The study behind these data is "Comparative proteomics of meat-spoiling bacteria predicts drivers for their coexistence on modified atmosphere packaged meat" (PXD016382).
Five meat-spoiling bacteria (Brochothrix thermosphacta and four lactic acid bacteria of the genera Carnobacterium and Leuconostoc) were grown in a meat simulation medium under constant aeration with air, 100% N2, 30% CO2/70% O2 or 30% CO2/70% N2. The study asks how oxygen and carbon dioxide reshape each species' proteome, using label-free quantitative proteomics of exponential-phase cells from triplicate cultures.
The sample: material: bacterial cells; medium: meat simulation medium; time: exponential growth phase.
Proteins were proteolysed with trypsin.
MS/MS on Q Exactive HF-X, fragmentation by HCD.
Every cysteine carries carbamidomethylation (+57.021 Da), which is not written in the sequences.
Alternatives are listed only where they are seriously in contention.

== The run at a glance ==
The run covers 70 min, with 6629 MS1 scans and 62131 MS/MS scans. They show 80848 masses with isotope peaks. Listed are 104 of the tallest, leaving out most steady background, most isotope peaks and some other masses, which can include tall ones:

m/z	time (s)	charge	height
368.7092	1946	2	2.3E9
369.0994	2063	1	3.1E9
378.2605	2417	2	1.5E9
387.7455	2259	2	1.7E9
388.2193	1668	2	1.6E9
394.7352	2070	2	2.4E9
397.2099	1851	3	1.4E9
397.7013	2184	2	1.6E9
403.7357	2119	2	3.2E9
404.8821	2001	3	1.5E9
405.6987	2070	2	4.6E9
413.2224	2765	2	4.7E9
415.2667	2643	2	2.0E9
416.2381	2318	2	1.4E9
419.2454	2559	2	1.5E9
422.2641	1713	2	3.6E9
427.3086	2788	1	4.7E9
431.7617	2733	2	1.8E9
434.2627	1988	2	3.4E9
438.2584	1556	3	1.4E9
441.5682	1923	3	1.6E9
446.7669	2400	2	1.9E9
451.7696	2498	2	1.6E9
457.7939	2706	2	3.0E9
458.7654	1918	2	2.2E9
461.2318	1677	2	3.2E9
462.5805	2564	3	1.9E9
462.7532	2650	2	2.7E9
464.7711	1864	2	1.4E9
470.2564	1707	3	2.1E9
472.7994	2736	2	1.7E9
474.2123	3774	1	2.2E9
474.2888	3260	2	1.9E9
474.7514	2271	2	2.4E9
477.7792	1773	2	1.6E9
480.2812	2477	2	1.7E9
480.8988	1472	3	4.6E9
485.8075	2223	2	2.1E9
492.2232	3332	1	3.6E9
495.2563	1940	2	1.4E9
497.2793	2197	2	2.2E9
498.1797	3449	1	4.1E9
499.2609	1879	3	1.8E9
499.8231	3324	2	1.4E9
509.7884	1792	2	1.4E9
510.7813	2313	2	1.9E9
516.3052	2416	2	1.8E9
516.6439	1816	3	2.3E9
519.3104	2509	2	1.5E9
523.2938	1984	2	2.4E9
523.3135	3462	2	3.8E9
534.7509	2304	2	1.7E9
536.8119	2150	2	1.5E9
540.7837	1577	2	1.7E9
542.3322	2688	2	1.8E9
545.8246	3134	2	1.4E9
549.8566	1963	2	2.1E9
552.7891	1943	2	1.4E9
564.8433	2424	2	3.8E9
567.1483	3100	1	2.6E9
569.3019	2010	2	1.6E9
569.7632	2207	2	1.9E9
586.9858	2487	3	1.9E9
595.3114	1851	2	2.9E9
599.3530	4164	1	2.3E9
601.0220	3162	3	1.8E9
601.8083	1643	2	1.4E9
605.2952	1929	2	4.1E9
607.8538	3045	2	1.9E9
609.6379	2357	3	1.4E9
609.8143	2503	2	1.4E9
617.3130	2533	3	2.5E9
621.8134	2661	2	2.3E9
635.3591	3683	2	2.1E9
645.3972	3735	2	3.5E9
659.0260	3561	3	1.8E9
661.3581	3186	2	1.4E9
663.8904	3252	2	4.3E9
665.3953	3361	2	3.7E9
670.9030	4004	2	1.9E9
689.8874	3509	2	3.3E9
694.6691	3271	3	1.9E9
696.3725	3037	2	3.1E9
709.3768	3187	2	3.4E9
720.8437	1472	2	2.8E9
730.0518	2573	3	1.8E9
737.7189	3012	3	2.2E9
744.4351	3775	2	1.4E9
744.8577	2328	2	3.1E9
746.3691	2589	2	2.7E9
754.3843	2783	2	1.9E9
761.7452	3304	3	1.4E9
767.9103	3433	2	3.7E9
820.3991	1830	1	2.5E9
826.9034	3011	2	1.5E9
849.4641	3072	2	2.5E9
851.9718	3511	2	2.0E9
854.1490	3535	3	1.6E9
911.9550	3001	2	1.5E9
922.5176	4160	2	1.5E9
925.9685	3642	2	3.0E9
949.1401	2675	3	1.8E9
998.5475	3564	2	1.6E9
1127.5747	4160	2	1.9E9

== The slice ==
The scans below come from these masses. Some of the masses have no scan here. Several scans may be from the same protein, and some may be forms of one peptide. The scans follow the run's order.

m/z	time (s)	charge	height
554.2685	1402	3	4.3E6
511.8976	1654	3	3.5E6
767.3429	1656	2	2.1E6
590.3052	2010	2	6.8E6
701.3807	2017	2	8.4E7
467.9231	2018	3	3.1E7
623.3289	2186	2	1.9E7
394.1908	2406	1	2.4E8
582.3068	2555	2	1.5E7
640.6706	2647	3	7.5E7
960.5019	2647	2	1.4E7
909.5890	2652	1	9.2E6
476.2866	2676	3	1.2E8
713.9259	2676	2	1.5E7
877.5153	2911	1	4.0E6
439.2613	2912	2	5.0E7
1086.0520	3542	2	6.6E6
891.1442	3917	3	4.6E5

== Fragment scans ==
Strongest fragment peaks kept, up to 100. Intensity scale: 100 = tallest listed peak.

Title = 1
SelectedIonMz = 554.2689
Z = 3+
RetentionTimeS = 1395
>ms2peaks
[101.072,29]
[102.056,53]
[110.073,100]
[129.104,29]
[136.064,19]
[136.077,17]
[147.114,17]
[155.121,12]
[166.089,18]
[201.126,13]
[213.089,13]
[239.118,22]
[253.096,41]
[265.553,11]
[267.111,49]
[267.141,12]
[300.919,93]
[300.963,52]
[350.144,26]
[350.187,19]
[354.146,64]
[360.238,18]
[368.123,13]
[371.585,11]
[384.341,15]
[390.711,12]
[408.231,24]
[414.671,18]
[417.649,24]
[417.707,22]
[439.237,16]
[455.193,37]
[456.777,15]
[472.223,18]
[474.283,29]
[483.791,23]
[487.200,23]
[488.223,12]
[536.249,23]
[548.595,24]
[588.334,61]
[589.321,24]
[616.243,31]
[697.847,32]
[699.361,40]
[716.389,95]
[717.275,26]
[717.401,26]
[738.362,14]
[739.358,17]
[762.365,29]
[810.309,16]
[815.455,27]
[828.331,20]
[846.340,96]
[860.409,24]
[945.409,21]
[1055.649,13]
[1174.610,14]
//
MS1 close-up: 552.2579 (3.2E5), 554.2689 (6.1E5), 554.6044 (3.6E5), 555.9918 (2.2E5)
Best hit: HEGYETEVQNNGRK
ID confidence: 99%
Other candidates: none close
Peak assignments:
110.073,immonium H
846.340,b7
716.389,y6
588.334,y5
102.056,immonium E
267.111,b2
699.361,y6-NH3
697.847,y12++
616.243,b5
762.365,y13++
101.072,immonium Q
474.283,y4
129.104,y1-H2O
815.455,y7
350.144,b6-H2O++
548.595,precursor-NH3+++
408.231,y7++
487.200,b4
239.118,a2
945.409,b8
828.331,b7-H2O
350.187,y6-NH3++
360.238,y3
414.671,b7-H2O++
147.114,y1
136.077,immonium Y
1174.610,y10

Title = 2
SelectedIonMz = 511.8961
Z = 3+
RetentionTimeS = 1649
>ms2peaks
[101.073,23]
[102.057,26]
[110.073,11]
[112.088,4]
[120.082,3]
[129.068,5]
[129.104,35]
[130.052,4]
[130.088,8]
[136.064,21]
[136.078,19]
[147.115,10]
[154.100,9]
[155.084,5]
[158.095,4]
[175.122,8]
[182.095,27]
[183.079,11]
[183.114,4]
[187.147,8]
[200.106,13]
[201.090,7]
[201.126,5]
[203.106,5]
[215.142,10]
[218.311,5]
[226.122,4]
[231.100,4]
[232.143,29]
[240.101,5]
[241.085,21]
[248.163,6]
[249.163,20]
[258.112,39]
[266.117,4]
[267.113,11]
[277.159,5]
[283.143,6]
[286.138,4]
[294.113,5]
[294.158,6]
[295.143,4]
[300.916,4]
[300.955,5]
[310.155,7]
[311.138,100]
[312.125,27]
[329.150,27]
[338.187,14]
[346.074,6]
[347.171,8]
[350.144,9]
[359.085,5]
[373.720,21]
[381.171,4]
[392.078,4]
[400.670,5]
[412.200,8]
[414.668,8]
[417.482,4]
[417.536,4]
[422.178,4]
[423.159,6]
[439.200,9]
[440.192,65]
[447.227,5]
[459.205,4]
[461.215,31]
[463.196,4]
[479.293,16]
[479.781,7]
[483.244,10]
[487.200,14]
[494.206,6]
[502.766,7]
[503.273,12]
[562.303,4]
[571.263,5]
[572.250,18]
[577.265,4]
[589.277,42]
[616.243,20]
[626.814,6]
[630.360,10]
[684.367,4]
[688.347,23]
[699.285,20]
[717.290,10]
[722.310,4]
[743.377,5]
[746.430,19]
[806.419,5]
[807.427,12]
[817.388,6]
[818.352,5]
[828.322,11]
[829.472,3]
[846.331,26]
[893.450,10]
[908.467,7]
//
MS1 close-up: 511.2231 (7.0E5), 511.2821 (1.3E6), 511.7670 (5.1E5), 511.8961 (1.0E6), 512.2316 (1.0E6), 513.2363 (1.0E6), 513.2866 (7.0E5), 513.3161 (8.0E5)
Relative to scan 1, this peptide measures about 127.12 Da lighter. Recurring here: scan 1's b2, b4, b5 and b7. Moved by the same mass: that scan's y4 to 347.171 (y3 here), y5 to 461.215 (y4 here), y6 to 589.277 (y5 here), y7 to 688.347 (y6 here).
Best hit: HEGYETEVQNN[+0.9840]GR
ID confidence: 98%
Other candidates: none close
Peak assignments:
589.277,y5
461.215,y4
232.143,y2
102.057,immonium E
846.331,b7
688.347,y6
101.073,immonium Q
699.285,b6-H2O
616.243,b5
136.078,immonium Y
572.250,y5-NH3
487.200,b4
267.113,b2
110.073,immonium H
828.322,b7-H2O
717.290,b6
350.144,b6-H2O++
175.122,y1
347.171,y3
414.668,b7-H2O++
817.388,y7
459.205,a4
158.095,y1-NH3
295.143,y5++
112.088,immonium R-NH3

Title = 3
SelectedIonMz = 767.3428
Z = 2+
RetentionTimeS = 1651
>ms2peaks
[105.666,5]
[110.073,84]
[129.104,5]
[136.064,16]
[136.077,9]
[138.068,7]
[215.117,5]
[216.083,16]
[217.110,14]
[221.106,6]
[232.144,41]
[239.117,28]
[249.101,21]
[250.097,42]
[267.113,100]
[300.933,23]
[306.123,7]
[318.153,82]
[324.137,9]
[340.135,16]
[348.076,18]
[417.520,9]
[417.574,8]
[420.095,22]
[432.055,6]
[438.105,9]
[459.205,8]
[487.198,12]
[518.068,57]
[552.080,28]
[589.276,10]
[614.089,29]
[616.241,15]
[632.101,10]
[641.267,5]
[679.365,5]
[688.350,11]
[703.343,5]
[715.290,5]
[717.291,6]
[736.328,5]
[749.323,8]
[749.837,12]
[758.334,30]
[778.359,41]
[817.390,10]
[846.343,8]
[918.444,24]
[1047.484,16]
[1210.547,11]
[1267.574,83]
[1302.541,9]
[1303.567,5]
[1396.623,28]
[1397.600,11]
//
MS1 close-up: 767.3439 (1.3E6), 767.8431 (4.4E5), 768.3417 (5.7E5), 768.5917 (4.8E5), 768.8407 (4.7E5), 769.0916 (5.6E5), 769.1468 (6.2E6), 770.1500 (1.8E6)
The same neutral mass as scan 2, at another charge and at about the same time. Recurring here: scan 2's b4, b5, b6, b7, y2, y5, y6 and y7.
Best hit: HEGYETEVQNN[+0.9840]GR
ID confidence: 99%
Other candidates: none close
Peak assignments:
267.113,b2
110.073,immonium H
1267.574,y11
232.144,y2
758.334,precursor-H2O++
239.117,a2
1396.623,y12
918.444,y8
249.101,b2-H2O
1047.484,y9
616.241,b5
487.198,b4
688.350,y6
1210.547,y10
589.276,y5
817.390,y7
324.137,b3
136.077,immonium Y
1302.541,b11
459.205,a4
846.343,b7
306.123,b3-H2O
717.291,b6
215.117,y2-NH3

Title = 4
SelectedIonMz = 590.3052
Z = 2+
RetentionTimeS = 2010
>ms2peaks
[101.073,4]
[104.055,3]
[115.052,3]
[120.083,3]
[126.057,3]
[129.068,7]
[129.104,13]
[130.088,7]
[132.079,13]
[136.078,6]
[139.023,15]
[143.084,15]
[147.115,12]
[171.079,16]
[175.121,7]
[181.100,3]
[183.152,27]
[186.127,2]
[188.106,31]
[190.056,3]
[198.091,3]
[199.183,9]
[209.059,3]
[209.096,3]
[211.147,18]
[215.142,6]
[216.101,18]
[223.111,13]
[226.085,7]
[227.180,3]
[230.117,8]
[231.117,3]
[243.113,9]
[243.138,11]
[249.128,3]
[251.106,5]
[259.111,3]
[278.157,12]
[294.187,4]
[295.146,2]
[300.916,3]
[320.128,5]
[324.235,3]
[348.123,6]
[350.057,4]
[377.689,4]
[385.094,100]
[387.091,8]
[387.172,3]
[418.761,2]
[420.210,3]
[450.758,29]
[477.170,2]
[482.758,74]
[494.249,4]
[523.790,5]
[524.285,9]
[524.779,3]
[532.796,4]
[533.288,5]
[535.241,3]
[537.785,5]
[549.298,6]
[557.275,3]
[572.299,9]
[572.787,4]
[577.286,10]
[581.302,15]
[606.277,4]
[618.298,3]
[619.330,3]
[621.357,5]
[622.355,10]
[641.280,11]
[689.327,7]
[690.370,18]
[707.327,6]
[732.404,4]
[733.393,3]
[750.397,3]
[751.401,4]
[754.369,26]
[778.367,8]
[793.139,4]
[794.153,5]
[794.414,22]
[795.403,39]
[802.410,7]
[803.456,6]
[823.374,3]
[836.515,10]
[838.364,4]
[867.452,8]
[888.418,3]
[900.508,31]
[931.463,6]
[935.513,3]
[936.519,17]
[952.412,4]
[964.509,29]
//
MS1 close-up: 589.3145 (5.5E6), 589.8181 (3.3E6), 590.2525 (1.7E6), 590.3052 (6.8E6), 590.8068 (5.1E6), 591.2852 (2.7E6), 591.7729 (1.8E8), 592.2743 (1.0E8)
Best hit: NTPIIM[+15.9949]M[+15.9949]TAR
ID confidence: 99%
Other candidates: none close
Peak assignments:
482.758,y8++
900.508,y8-CH4SO
188.106,a2
450.758,y8-CH4SO++
964.509,y8
754.369,y6
690.370,y6-CH4SO
216.101,b2
581.302,precursor-H2O++
641.280,y5
577.286,y5-CH4SO
867.452,y7
175.121,y1
803.456,y7-CH4SO
533.288,y9++
494.249,y4
377.689,y6++
198.091,b2-H2O
104.055,immonium M
324.235,int. PII
295.146,b3-H2O

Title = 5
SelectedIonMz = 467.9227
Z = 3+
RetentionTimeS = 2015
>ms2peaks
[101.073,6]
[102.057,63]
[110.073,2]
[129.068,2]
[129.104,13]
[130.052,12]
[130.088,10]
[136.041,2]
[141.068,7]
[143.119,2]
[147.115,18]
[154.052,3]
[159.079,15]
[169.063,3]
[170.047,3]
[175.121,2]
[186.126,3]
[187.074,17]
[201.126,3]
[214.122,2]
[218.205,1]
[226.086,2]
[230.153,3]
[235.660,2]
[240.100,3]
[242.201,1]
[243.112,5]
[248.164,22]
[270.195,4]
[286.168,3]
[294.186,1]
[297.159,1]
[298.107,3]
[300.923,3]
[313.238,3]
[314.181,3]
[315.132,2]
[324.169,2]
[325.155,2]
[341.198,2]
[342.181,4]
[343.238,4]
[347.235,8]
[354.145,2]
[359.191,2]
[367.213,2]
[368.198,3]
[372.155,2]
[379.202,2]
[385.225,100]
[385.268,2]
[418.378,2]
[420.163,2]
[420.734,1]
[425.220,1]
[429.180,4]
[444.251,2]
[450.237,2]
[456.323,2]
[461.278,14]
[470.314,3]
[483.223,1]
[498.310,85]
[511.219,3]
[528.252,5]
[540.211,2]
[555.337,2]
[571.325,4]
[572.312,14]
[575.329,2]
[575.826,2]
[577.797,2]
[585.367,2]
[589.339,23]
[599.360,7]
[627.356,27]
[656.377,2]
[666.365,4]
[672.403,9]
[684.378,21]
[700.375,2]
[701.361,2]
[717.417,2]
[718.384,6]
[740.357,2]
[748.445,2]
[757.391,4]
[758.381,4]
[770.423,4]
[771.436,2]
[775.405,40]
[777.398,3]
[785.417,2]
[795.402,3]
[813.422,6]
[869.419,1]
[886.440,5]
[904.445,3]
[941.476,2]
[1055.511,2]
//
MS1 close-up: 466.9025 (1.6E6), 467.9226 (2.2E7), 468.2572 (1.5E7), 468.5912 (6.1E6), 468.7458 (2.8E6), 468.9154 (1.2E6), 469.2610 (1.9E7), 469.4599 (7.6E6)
Best hit: RIDIEGEQNVTK
ID confidence: 99%
Other candidates: none close
Peak assignments:
385.225,b3
498.310,b4
102.057,immonium E
775.405,y7
627.356,b5
589.339,y5
248.164,y2
684.378,b6
147.115,y1
187.074,int. EG
159.079,int. EG-CO
461.278,y4
572.312,y5-NH3
129.104,y1-H2O
130.088,y1-NH3
347.235,y3
599.360,a5
718.384,y6
813.422,b7
101.073,immonium Q
886.440,y8-H2O
243.112,int. QN
666.365,b6-H2O
757.391,y7-H2O
758.381,y7-NH3
342.181,int. QNV
571.325,y5-H2O
270.195,b2
429.180,int. GEQN
201.126,int. VT
169.063,int. EG-H2O
904.445,y8
470.314,a4
186.126,int. NV-CO
286.168,y5-H2O++
314.181,b5++
230.153,y2-H2O
368.198,b3-NH3
700.375,y6-H2O
214.122,int. NV
656.377,a6
315.132,int. GEQ
941.476,b8
354.145,int. EQN-H2O
379.202,y7-H2O++
444.251,y4-NH3
367.213,b3-H2O
577.797,b10++
701.361,y6-NH3
372.155,int. EQN
242.201,a2

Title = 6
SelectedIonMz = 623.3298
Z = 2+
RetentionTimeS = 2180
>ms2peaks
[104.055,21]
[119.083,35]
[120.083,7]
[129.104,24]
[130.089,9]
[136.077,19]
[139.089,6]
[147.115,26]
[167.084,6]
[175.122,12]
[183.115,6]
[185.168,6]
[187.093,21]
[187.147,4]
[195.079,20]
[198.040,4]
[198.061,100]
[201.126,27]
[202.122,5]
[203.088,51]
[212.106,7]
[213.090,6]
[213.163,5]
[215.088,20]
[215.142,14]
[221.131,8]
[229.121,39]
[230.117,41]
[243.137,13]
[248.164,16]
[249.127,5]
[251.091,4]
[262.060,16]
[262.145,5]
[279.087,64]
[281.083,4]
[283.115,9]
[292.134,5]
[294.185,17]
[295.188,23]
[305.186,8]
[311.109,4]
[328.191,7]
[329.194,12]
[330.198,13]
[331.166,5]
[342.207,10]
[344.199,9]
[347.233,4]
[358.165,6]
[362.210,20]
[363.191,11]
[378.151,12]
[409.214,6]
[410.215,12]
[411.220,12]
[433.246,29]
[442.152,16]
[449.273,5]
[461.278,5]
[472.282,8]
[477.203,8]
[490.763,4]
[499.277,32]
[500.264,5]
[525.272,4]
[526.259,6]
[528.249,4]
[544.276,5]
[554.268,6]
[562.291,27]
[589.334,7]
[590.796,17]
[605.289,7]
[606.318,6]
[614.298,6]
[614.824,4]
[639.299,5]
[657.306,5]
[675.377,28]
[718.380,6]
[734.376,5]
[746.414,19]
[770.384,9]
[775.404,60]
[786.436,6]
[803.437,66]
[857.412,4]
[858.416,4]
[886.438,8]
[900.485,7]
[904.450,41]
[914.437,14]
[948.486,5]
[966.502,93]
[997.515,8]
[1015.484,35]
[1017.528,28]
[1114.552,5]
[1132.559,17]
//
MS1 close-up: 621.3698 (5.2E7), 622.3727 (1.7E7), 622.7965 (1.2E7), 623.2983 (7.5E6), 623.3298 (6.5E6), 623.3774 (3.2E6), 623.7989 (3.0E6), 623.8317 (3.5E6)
Compared with scan 5, this peptide measures about 156.10 Da lighter. Shared peaks include that scan's y1, y2, y3, y4, y5, y6, y7 and y8. Shifted by that mass: scan 5's b3 to 229.121 (b2 here), b4 to 342.207 (b3 here).
Best hit: IDIEGEQNVTK
ID confidence: 99%
Other candidates: none close
Peak assignments:
775.404,y7
904.450,y8
229.121,b2
1017.528,y9
201.126,a2
147.115,y1
129.104,y1-H2O
1132.559,y10
248.164,y2
342.207,b3
130.089,y1-NH3
886.438,y8-H2O
589.334,y5
718.380,y6
358.165,int. DIE
461.278,y4
639.299,b6-H2O
500.264,y9-H2O++
1114.552,y10-H2O
347.233,y3
Probable co-eluting peptide: M[+15.9949]MYGAIEAGGTK [z=2] - b2 279.087, y3 305.186, y4 362.210, y5 433.246, b3 442.152, y6 562.291, y7 675.377, y8 746.414, y9 803.437, y10 966.502

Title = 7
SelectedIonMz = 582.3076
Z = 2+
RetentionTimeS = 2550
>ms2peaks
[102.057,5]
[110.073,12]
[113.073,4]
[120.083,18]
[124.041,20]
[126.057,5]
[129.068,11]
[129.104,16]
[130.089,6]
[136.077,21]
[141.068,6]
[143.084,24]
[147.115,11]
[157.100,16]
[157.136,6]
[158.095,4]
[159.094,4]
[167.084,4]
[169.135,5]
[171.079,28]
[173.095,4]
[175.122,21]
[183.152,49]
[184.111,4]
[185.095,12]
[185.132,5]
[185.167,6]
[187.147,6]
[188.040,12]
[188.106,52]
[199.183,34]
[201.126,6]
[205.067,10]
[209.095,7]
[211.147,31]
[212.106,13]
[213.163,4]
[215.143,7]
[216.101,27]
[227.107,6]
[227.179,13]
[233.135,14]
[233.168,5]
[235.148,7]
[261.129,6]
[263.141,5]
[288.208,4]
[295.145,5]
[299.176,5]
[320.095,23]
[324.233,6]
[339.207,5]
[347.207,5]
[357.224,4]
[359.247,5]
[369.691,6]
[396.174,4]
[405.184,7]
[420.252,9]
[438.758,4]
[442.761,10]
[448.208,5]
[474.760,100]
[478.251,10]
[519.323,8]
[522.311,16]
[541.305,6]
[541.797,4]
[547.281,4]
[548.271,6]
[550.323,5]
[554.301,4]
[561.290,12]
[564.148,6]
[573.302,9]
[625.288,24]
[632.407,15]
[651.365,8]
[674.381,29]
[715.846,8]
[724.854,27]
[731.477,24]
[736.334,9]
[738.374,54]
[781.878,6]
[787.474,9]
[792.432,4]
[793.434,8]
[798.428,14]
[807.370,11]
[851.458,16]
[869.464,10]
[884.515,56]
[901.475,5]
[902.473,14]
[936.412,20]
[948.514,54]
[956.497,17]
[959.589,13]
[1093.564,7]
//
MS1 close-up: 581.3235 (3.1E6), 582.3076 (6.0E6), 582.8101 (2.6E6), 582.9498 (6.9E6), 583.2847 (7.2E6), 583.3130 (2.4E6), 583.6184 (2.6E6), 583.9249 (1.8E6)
Against scan 4, the neutral mass is about 16.00 Da lighter. Shared peaks include scan 4's b2 and y1. Shifted by that mass, divided by the ion's charge: scan 4's y4 to 478.251, y5 to 625.288, y6 to 738.374, y6++ to 369.691, y7 to 851.458.
Best hit: NTPIIM[+15.9949]MTAR
ID confidence: 95%
Other candidates: NTPIIMM[+15.9949]TAR, 5%
Same sequence; the site is what is uncertain.
Peak assignments, assuming the first:
474.760,y8++
884.515,y8-CH4SO
948.514,y8
738.374,y6
188.106,a2
216.101,b2
625.288,y5
175.122,y1
851.458,y7
561.290,y5-CH4SO
478.251,y4
442.761,y8-CH4SO++
573.302,precursor-H2O++
324.233,int. PII
369.691,y6++
295.145,b3-H2O
347.207,y3
158.095,y1-NH3
Probable co-eluting peptide: GM[+15.9949]DIVIVTTAK [z=2] - y1 147.115, b2 205.067, b3 320.095, y4 420.252, y5 519.323, y6 632.407, y7 731.477, y9 959.589

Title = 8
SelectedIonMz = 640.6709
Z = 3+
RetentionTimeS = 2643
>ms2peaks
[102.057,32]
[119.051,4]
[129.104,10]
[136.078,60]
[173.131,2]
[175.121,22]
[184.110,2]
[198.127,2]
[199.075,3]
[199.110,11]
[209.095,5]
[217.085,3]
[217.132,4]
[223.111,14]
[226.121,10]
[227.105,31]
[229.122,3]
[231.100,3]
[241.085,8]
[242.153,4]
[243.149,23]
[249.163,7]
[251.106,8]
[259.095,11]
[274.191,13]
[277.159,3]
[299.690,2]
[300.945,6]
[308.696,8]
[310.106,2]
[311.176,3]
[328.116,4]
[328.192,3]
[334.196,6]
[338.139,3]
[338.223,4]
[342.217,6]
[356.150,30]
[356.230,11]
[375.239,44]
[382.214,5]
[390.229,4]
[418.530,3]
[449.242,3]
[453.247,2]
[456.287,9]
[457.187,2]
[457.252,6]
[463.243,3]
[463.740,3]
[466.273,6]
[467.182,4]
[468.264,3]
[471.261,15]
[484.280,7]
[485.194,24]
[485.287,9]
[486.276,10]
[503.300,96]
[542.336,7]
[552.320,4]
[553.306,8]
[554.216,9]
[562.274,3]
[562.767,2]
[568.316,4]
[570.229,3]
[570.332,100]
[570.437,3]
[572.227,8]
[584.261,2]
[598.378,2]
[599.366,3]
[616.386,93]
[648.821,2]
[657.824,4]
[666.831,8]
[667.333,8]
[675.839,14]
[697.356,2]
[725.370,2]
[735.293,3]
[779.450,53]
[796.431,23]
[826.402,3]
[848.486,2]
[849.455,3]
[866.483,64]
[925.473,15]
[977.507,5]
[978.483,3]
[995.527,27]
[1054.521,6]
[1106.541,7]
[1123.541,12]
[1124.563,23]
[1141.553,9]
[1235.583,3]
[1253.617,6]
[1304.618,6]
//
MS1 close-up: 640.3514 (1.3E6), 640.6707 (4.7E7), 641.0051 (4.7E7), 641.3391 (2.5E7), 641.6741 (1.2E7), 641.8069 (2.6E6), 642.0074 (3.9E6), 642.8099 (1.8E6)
Best hit: NKIDVPEEESYIQTVR
ID confidence: 99%
Other candidates: none close
Peak assignments:
570.332,b5
503.300,y4
616.386,y5
866.483,y7
136.078,immonium Y
779.450,y6
375.239,y3
102.057,immonium E
227.105,int. PE
356.150,int. PEE
995.527,y8
485.194,int. PEEE
243.149,b2
1124.563,y9
796.431,b7
175.121,y1
471.261,b4
925.473,b8
675.839,y11++
223.111,int. SY-CO
274.191,y2
1123.541,b10-H2O
199.110,int. PE-CO
259.095,int. EE
356.230,b3
226.121,b2-NH3
486.276,y4-NH3
456.287,int. KIDV
1141.553,b10
485.287,y4-H2O
667.333,y11-H2O++ isotope
572.227,int. PEEES
553.306,b5-NH3
251.106,int. SY
666.831,y11-H2O++
308.696,y5++
241.085,int. EE-H2O
542.336,a5
334.196,b6++
1304.618,b11
1253.617,y10
1054.521,b9
209.095,int. PE-H2O
338.223,b3-H2O
390.229,y6++
552.320,b5-H2O
242.153,int. IQ
849.455,y7-NH3
229.122,int. ID
328.192,int. IDV
338.139,int. PEE-H2O
231.100,int. EE-CO
735.293,int. PEEESY
217.085,int. ES
199.075,int. ES-H2O
562.274,b10-H2O++
277.159,b5-NH3++
463.243,b8++
725.370,y12++
299.690,y5-H2O++
453.247,b4-H2O
562.767,b10-NH3++
598.378,y5-H2O

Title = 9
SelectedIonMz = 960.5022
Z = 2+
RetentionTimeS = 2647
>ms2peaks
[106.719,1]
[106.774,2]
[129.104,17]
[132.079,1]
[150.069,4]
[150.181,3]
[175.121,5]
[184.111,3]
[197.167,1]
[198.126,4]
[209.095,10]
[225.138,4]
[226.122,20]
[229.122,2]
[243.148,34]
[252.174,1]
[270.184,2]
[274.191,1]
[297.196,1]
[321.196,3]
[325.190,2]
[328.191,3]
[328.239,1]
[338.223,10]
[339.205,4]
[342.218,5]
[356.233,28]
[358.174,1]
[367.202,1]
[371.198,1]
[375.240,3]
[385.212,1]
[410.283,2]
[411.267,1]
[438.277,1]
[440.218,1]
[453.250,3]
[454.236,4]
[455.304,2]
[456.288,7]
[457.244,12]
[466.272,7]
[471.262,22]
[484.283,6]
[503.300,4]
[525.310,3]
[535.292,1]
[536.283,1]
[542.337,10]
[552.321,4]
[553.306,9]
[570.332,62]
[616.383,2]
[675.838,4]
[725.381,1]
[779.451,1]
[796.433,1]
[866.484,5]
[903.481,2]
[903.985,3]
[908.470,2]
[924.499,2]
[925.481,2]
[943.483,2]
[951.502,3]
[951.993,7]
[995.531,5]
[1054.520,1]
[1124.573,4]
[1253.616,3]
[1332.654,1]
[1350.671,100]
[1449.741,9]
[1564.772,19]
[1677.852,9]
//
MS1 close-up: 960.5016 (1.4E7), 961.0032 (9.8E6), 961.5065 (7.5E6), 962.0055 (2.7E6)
The same neutral mass as scan 8, at another charge and at about the same time. The peaks in common include scan 8's y5, y6, y7, y8, y9, y10, y11++ and y12++.
Best hit: NKIDVPEEESYIQTVR
ID confidence: 99%
Other candidates: none close
Peak assignments:
1350.671,y11
570.332,b5
243.148,b2
356.233,b3
471.262,b4
226.122,b2-NH3
1564.772,y13
542.337,a5
338.223,b3-H2O
1449.741,y12
553.306,b5-NH3
1677.852,y14
951.993,precursor-NH3++
456.288,int. KIDV
866.484,y7
175.121,y1
995.531,y8
339.205,b3-NH3
225.138,b2-H2O
552.321,b5-H2O
1124.573,y9
503.300,y4
675.838,y11++
454.236,b4-NH3
328.191,int. IDV
375.240,y3
1253.616,y10
903.985,y15++ isotope
951.502,precursor-H2O++
453.250,b4-H2O
903.481,y15++
616.383,y5
925.481,b8
229.122,int. ID
1332.654,y11-H2O
779.451,y6
328.239,a3
274.191,y2
725.381,y12++
796.433,b7
1054.520,b9

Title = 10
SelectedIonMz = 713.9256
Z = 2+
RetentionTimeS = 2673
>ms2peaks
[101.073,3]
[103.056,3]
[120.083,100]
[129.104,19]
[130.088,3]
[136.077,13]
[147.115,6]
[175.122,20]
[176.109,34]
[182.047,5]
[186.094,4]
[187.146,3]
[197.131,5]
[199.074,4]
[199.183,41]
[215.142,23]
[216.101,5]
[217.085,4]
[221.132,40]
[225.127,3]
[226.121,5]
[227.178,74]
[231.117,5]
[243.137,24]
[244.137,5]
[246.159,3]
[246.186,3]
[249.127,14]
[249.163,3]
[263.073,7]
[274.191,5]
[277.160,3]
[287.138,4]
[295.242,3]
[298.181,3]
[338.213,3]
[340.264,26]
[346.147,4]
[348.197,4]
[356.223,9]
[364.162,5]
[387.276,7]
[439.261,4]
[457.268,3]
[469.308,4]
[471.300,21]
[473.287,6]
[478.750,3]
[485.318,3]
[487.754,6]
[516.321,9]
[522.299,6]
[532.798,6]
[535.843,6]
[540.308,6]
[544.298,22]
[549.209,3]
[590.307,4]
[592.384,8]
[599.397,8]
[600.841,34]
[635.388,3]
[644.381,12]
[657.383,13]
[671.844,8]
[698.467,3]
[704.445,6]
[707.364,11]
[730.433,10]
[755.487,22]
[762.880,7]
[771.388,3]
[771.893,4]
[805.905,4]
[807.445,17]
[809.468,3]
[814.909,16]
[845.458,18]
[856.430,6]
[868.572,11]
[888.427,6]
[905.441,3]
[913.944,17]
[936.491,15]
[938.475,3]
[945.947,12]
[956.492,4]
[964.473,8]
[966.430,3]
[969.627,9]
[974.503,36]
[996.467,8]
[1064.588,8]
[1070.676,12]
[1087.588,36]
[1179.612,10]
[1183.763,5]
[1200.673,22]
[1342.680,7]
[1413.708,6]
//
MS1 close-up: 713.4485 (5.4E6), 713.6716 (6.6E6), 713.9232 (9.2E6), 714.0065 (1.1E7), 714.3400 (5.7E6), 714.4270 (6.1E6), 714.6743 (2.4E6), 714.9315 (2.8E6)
Best hit: ILIIEDEKNLAR
ID confidence: 99%
Other candidates: none close
Peak assignments:
227.178,b2
199.183,a2
974.503,y8
1087.588,y9
600.841,y10++
340.264,b3
1200.673,y10
544.298,y9++
175.122,y1
845.458,y7
657.383,y11++
730.433,y6
487.754,y8++
473.287,y4
956.492,y8-H2O
469.308,int. LIIE
246.159,y2
478.750,y8-H2O++
Probable co-eluting peptide: EILTTLGVKPQVK [z=2] - y1 147.115, b2 243.137, y2 246.186, b3 356.223, b4 457.268, y4 471.300, y5 599.397, y6 698.467, y7 755.487, y8 868.572, y9 969.627, y10 1070.676, y11 1183.763

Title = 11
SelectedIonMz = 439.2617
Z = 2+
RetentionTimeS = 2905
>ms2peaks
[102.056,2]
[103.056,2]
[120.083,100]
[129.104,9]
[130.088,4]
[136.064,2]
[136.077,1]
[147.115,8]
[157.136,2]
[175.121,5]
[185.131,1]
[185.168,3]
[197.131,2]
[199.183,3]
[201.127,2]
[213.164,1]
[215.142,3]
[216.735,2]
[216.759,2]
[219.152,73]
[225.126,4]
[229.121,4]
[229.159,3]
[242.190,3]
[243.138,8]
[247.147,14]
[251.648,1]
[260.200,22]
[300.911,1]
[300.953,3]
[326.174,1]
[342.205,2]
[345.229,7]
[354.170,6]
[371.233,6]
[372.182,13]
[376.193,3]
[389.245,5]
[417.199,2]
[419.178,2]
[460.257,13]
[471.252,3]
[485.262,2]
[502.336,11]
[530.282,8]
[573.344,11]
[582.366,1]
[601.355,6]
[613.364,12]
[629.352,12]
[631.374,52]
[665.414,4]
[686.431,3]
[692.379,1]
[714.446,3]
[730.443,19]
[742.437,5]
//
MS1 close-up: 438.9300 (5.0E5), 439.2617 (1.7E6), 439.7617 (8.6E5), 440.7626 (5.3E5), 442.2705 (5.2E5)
Best hit: FVELELK
ID confidence: 99%
Other candidates: none close
Peak assignments:
120.083,immonium F
219.152,a2
631.374,y5
260.200,y2
730.443,y6
247.147,b2
372.182,int. ELE
613.364,y5-H2O
129.104,y1-H2O
147.115,y1
243.138,int. EL
371.233,y3-H2O
354.170,int. ELE-H2O
389.245,y3
229.121,int. VE
130.088,y1-NH3
225.126,int. EL-H2O
215.142,int. EL-CO
242.190,y2-H2O
376.193,b3
471.252,int. VELE
102.056,immonium E
201.127,int. VE-CO
342.205,int. VEL

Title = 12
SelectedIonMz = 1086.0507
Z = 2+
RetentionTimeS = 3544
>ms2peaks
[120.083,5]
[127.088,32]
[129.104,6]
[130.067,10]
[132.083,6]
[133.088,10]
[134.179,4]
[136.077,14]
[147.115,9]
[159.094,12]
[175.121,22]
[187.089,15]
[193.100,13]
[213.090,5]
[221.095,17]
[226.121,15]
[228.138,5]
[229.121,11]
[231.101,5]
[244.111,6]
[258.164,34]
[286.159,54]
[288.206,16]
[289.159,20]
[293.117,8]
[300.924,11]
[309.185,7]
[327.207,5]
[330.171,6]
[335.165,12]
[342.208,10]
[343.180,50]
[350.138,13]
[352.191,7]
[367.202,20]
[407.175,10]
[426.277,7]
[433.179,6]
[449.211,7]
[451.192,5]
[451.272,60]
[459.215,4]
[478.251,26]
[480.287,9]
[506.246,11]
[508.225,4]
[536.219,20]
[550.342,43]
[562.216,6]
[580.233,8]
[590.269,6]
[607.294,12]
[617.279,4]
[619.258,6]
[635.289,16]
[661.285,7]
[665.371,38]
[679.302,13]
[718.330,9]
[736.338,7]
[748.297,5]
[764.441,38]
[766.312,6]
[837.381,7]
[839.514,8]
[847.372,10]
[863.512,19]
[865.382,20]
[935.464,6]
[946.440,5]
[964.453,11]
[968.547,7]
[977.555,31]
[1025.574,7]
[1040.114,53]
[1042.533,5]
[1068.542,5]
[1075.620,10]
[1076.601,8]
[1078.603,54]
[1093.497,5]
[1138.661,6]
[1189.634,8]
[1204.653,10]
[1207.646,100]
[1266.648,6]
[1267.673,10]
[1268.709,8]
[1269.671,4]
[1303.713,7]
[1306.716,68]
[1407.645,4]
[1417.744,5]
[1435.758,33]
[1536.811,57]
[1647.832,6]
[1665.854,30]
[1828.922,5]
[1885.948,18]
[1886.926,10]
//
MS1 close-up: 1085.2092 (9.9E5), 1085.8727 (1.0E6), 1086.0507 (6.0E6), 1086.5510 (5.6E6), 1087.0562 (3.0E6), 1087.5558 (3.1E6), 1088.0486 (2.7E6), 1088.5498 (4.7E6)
Best hit: VWGYETEVETNVVDVYIR
ID confidence: 99%
Other candidates: none close
Peak assignments:
1207.646,y10
1306.716,y11
451.272,y3
1536.811,y13
1078.603,y9
286.159,b2
343.180,b3
550.342,y4
665.371,y5
764.441,y6
258.164,a2
1435.758,y12
977.555,y8
1665.854,y14
478.251,a4
175.121,y1
536.219,int. WGYE
865.382,b7
863.512,y7
1885.948,y16
221.095,int. GY
288.206,y2
635.289,b5
136.077,immonium Y
193.100,int. GY-CO
350.138,int. GYE
159.094,immonium W
607.294,a5
506.246,b4
229.121,int. EV
964.453,b8
847.372,b7-H2O
407.175,int. WGY
718.330,b6-H2O
293.117,int. YE
1189.634,y10-H2O
736.338,b6
1647.832,y14-H2O
244.111,int. WG
330.171,int. TEV
231.101,int. ET
1093.497,b9
1417.744,y12-H2O
946.440,b8-H2O
1828.922,y15
213.090,int. ET-H2O
459.215,int. ETEV
617.279,b5-H2O

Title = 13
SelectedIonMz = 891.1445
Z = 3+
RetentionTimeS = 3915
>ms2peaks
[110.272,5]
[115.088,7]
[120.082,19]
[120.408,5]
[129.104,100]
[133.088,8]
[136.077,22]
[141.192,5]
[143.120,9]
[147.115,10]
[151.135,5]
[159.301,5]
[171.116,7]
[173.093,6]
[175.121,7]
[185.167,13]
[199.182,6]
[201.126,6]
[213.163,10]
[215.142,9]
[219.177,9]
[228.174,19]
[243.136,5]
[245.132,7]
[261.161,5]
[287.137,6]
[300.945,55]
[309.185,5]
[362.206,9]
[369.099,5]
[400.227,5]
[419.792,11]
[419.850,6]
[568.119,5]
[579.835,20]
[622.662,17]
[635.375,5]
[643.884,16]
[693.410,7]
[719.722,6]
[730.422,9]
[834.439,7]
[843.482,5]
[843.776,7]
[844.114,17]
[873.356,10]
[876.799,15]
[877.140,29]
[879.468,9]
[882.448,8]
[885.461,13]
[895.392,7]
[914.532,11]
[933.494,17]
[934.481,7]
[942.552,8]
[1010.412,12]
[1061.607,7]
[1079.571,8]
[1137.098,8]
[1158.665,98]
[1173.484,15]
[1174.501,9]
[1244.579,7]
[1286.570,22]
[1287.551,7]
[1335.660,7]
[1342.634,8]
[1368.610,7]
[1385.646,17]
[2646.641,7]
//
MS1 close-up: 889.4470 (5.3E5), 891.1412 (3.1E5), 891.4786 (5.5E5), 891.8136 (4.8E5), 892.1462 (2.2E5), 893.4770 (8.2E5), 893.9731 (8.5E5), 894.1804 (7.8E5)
Best hit: [+43.0058]-VSGLDHGADDYIVKPFAIEELLAR
ID confidence: 60%
Other candidates: another sequence or form, 40%
Peak assignments:
1158.665,y10
136.077,immonium Y
1286.570,b12
579.835,y10++
120.082,immonium F
844.114,y23+++ isotope
1385.646,b13
643.884,y11++
1173.484,b11
885.461,precursor-NH3+++
1010.412,b10
914.532,y8
730.422,y6
115.088,a1
895.392,b9
693.410,y12++
1061.607,y9
175.121,y1
843.776,y23+++
287.137,b3
843.482,y7
635.375,y11-NH3++
400.227,b4

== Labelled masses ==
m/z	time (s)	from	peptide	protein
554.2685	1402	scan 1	HEGYETEVQNNGRK	Response regulator transcription factor (A0AAW9K3N5)
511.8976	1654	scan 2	HEGYETEVQNN[+0.9840]GR	Response regulator transcription factor (A0AAW9K3N5)
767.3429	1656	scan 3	HEGYETEVQNN[+0.9840]GR	Response regulator transcription factor (A0AAW9K3N5)
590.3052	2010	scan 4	NTPIIM[+15.9949]M[+15.9949]TAR	Response regulator transcription factor (A0AAW9K3N5)
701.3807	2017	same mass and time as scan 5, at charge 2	RIDIEGEQNVTK	Response regulator transcription factor (A0AAW9K3N5)
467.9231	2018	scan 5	RIDIEGEQNVTK	Response regulator transcription factor (A0AAW9K3N5)
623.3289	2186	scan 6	IDIEGEQNVTK	Response regulator transcription factor (A0AAW9K3N5)
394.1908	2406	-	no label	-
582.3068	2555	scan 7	NTPIIM[+15.9949]MTAR (site uncertain)	Response regulator transcription factor (A0AAW9K3N5)
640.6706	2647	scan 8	NKIDVPEEESYIQTVR	Response regulator transcription factor (A0AAW9K3N5)
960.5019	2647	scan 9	NKIDVPEEESYIQTVR	Response regulator transcription factor (A0AAW9K3N5)
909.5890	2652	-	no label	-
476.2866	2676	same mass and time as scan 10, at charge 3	ILIIEDEKNLAR	Response regulator transcription factor (A0AAW9K3N5)
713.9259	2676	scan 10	ILIIEDEKNLAR	Response regulator transcription factor (A0AAW9K3N5)
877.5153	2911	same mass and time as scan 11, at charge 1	FVELELK	Response regulator transcription factor (A0AAW9K3N5)
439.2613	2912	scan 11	FVELELK	Response regulator transcription factor (A0AAW9K3N5)
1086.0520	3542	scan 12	VWGYETEVETNVVDVYIR	Response regulator transcription factor (A0AAW9K3N5)
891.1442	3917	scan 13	[+43.0058]-VSGLDHGADDYIVKPFAIEELLAR (uncertain)	Response regulator transcription factor (A0AAW9K3N5), if the peptide is right

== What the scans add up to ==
- Scans 1, 2, 3, 4, 5, 6, 7, 8, 9, 10, 11 and 12: 9 peptides of Response regulator transcription factor (RAK27_06570, A0AAW9K3N5). These scans cover residues 4-36, 72-81, 118-129, 184-201 and 205-220 of its 228 residues. Scan 13 may belong here too.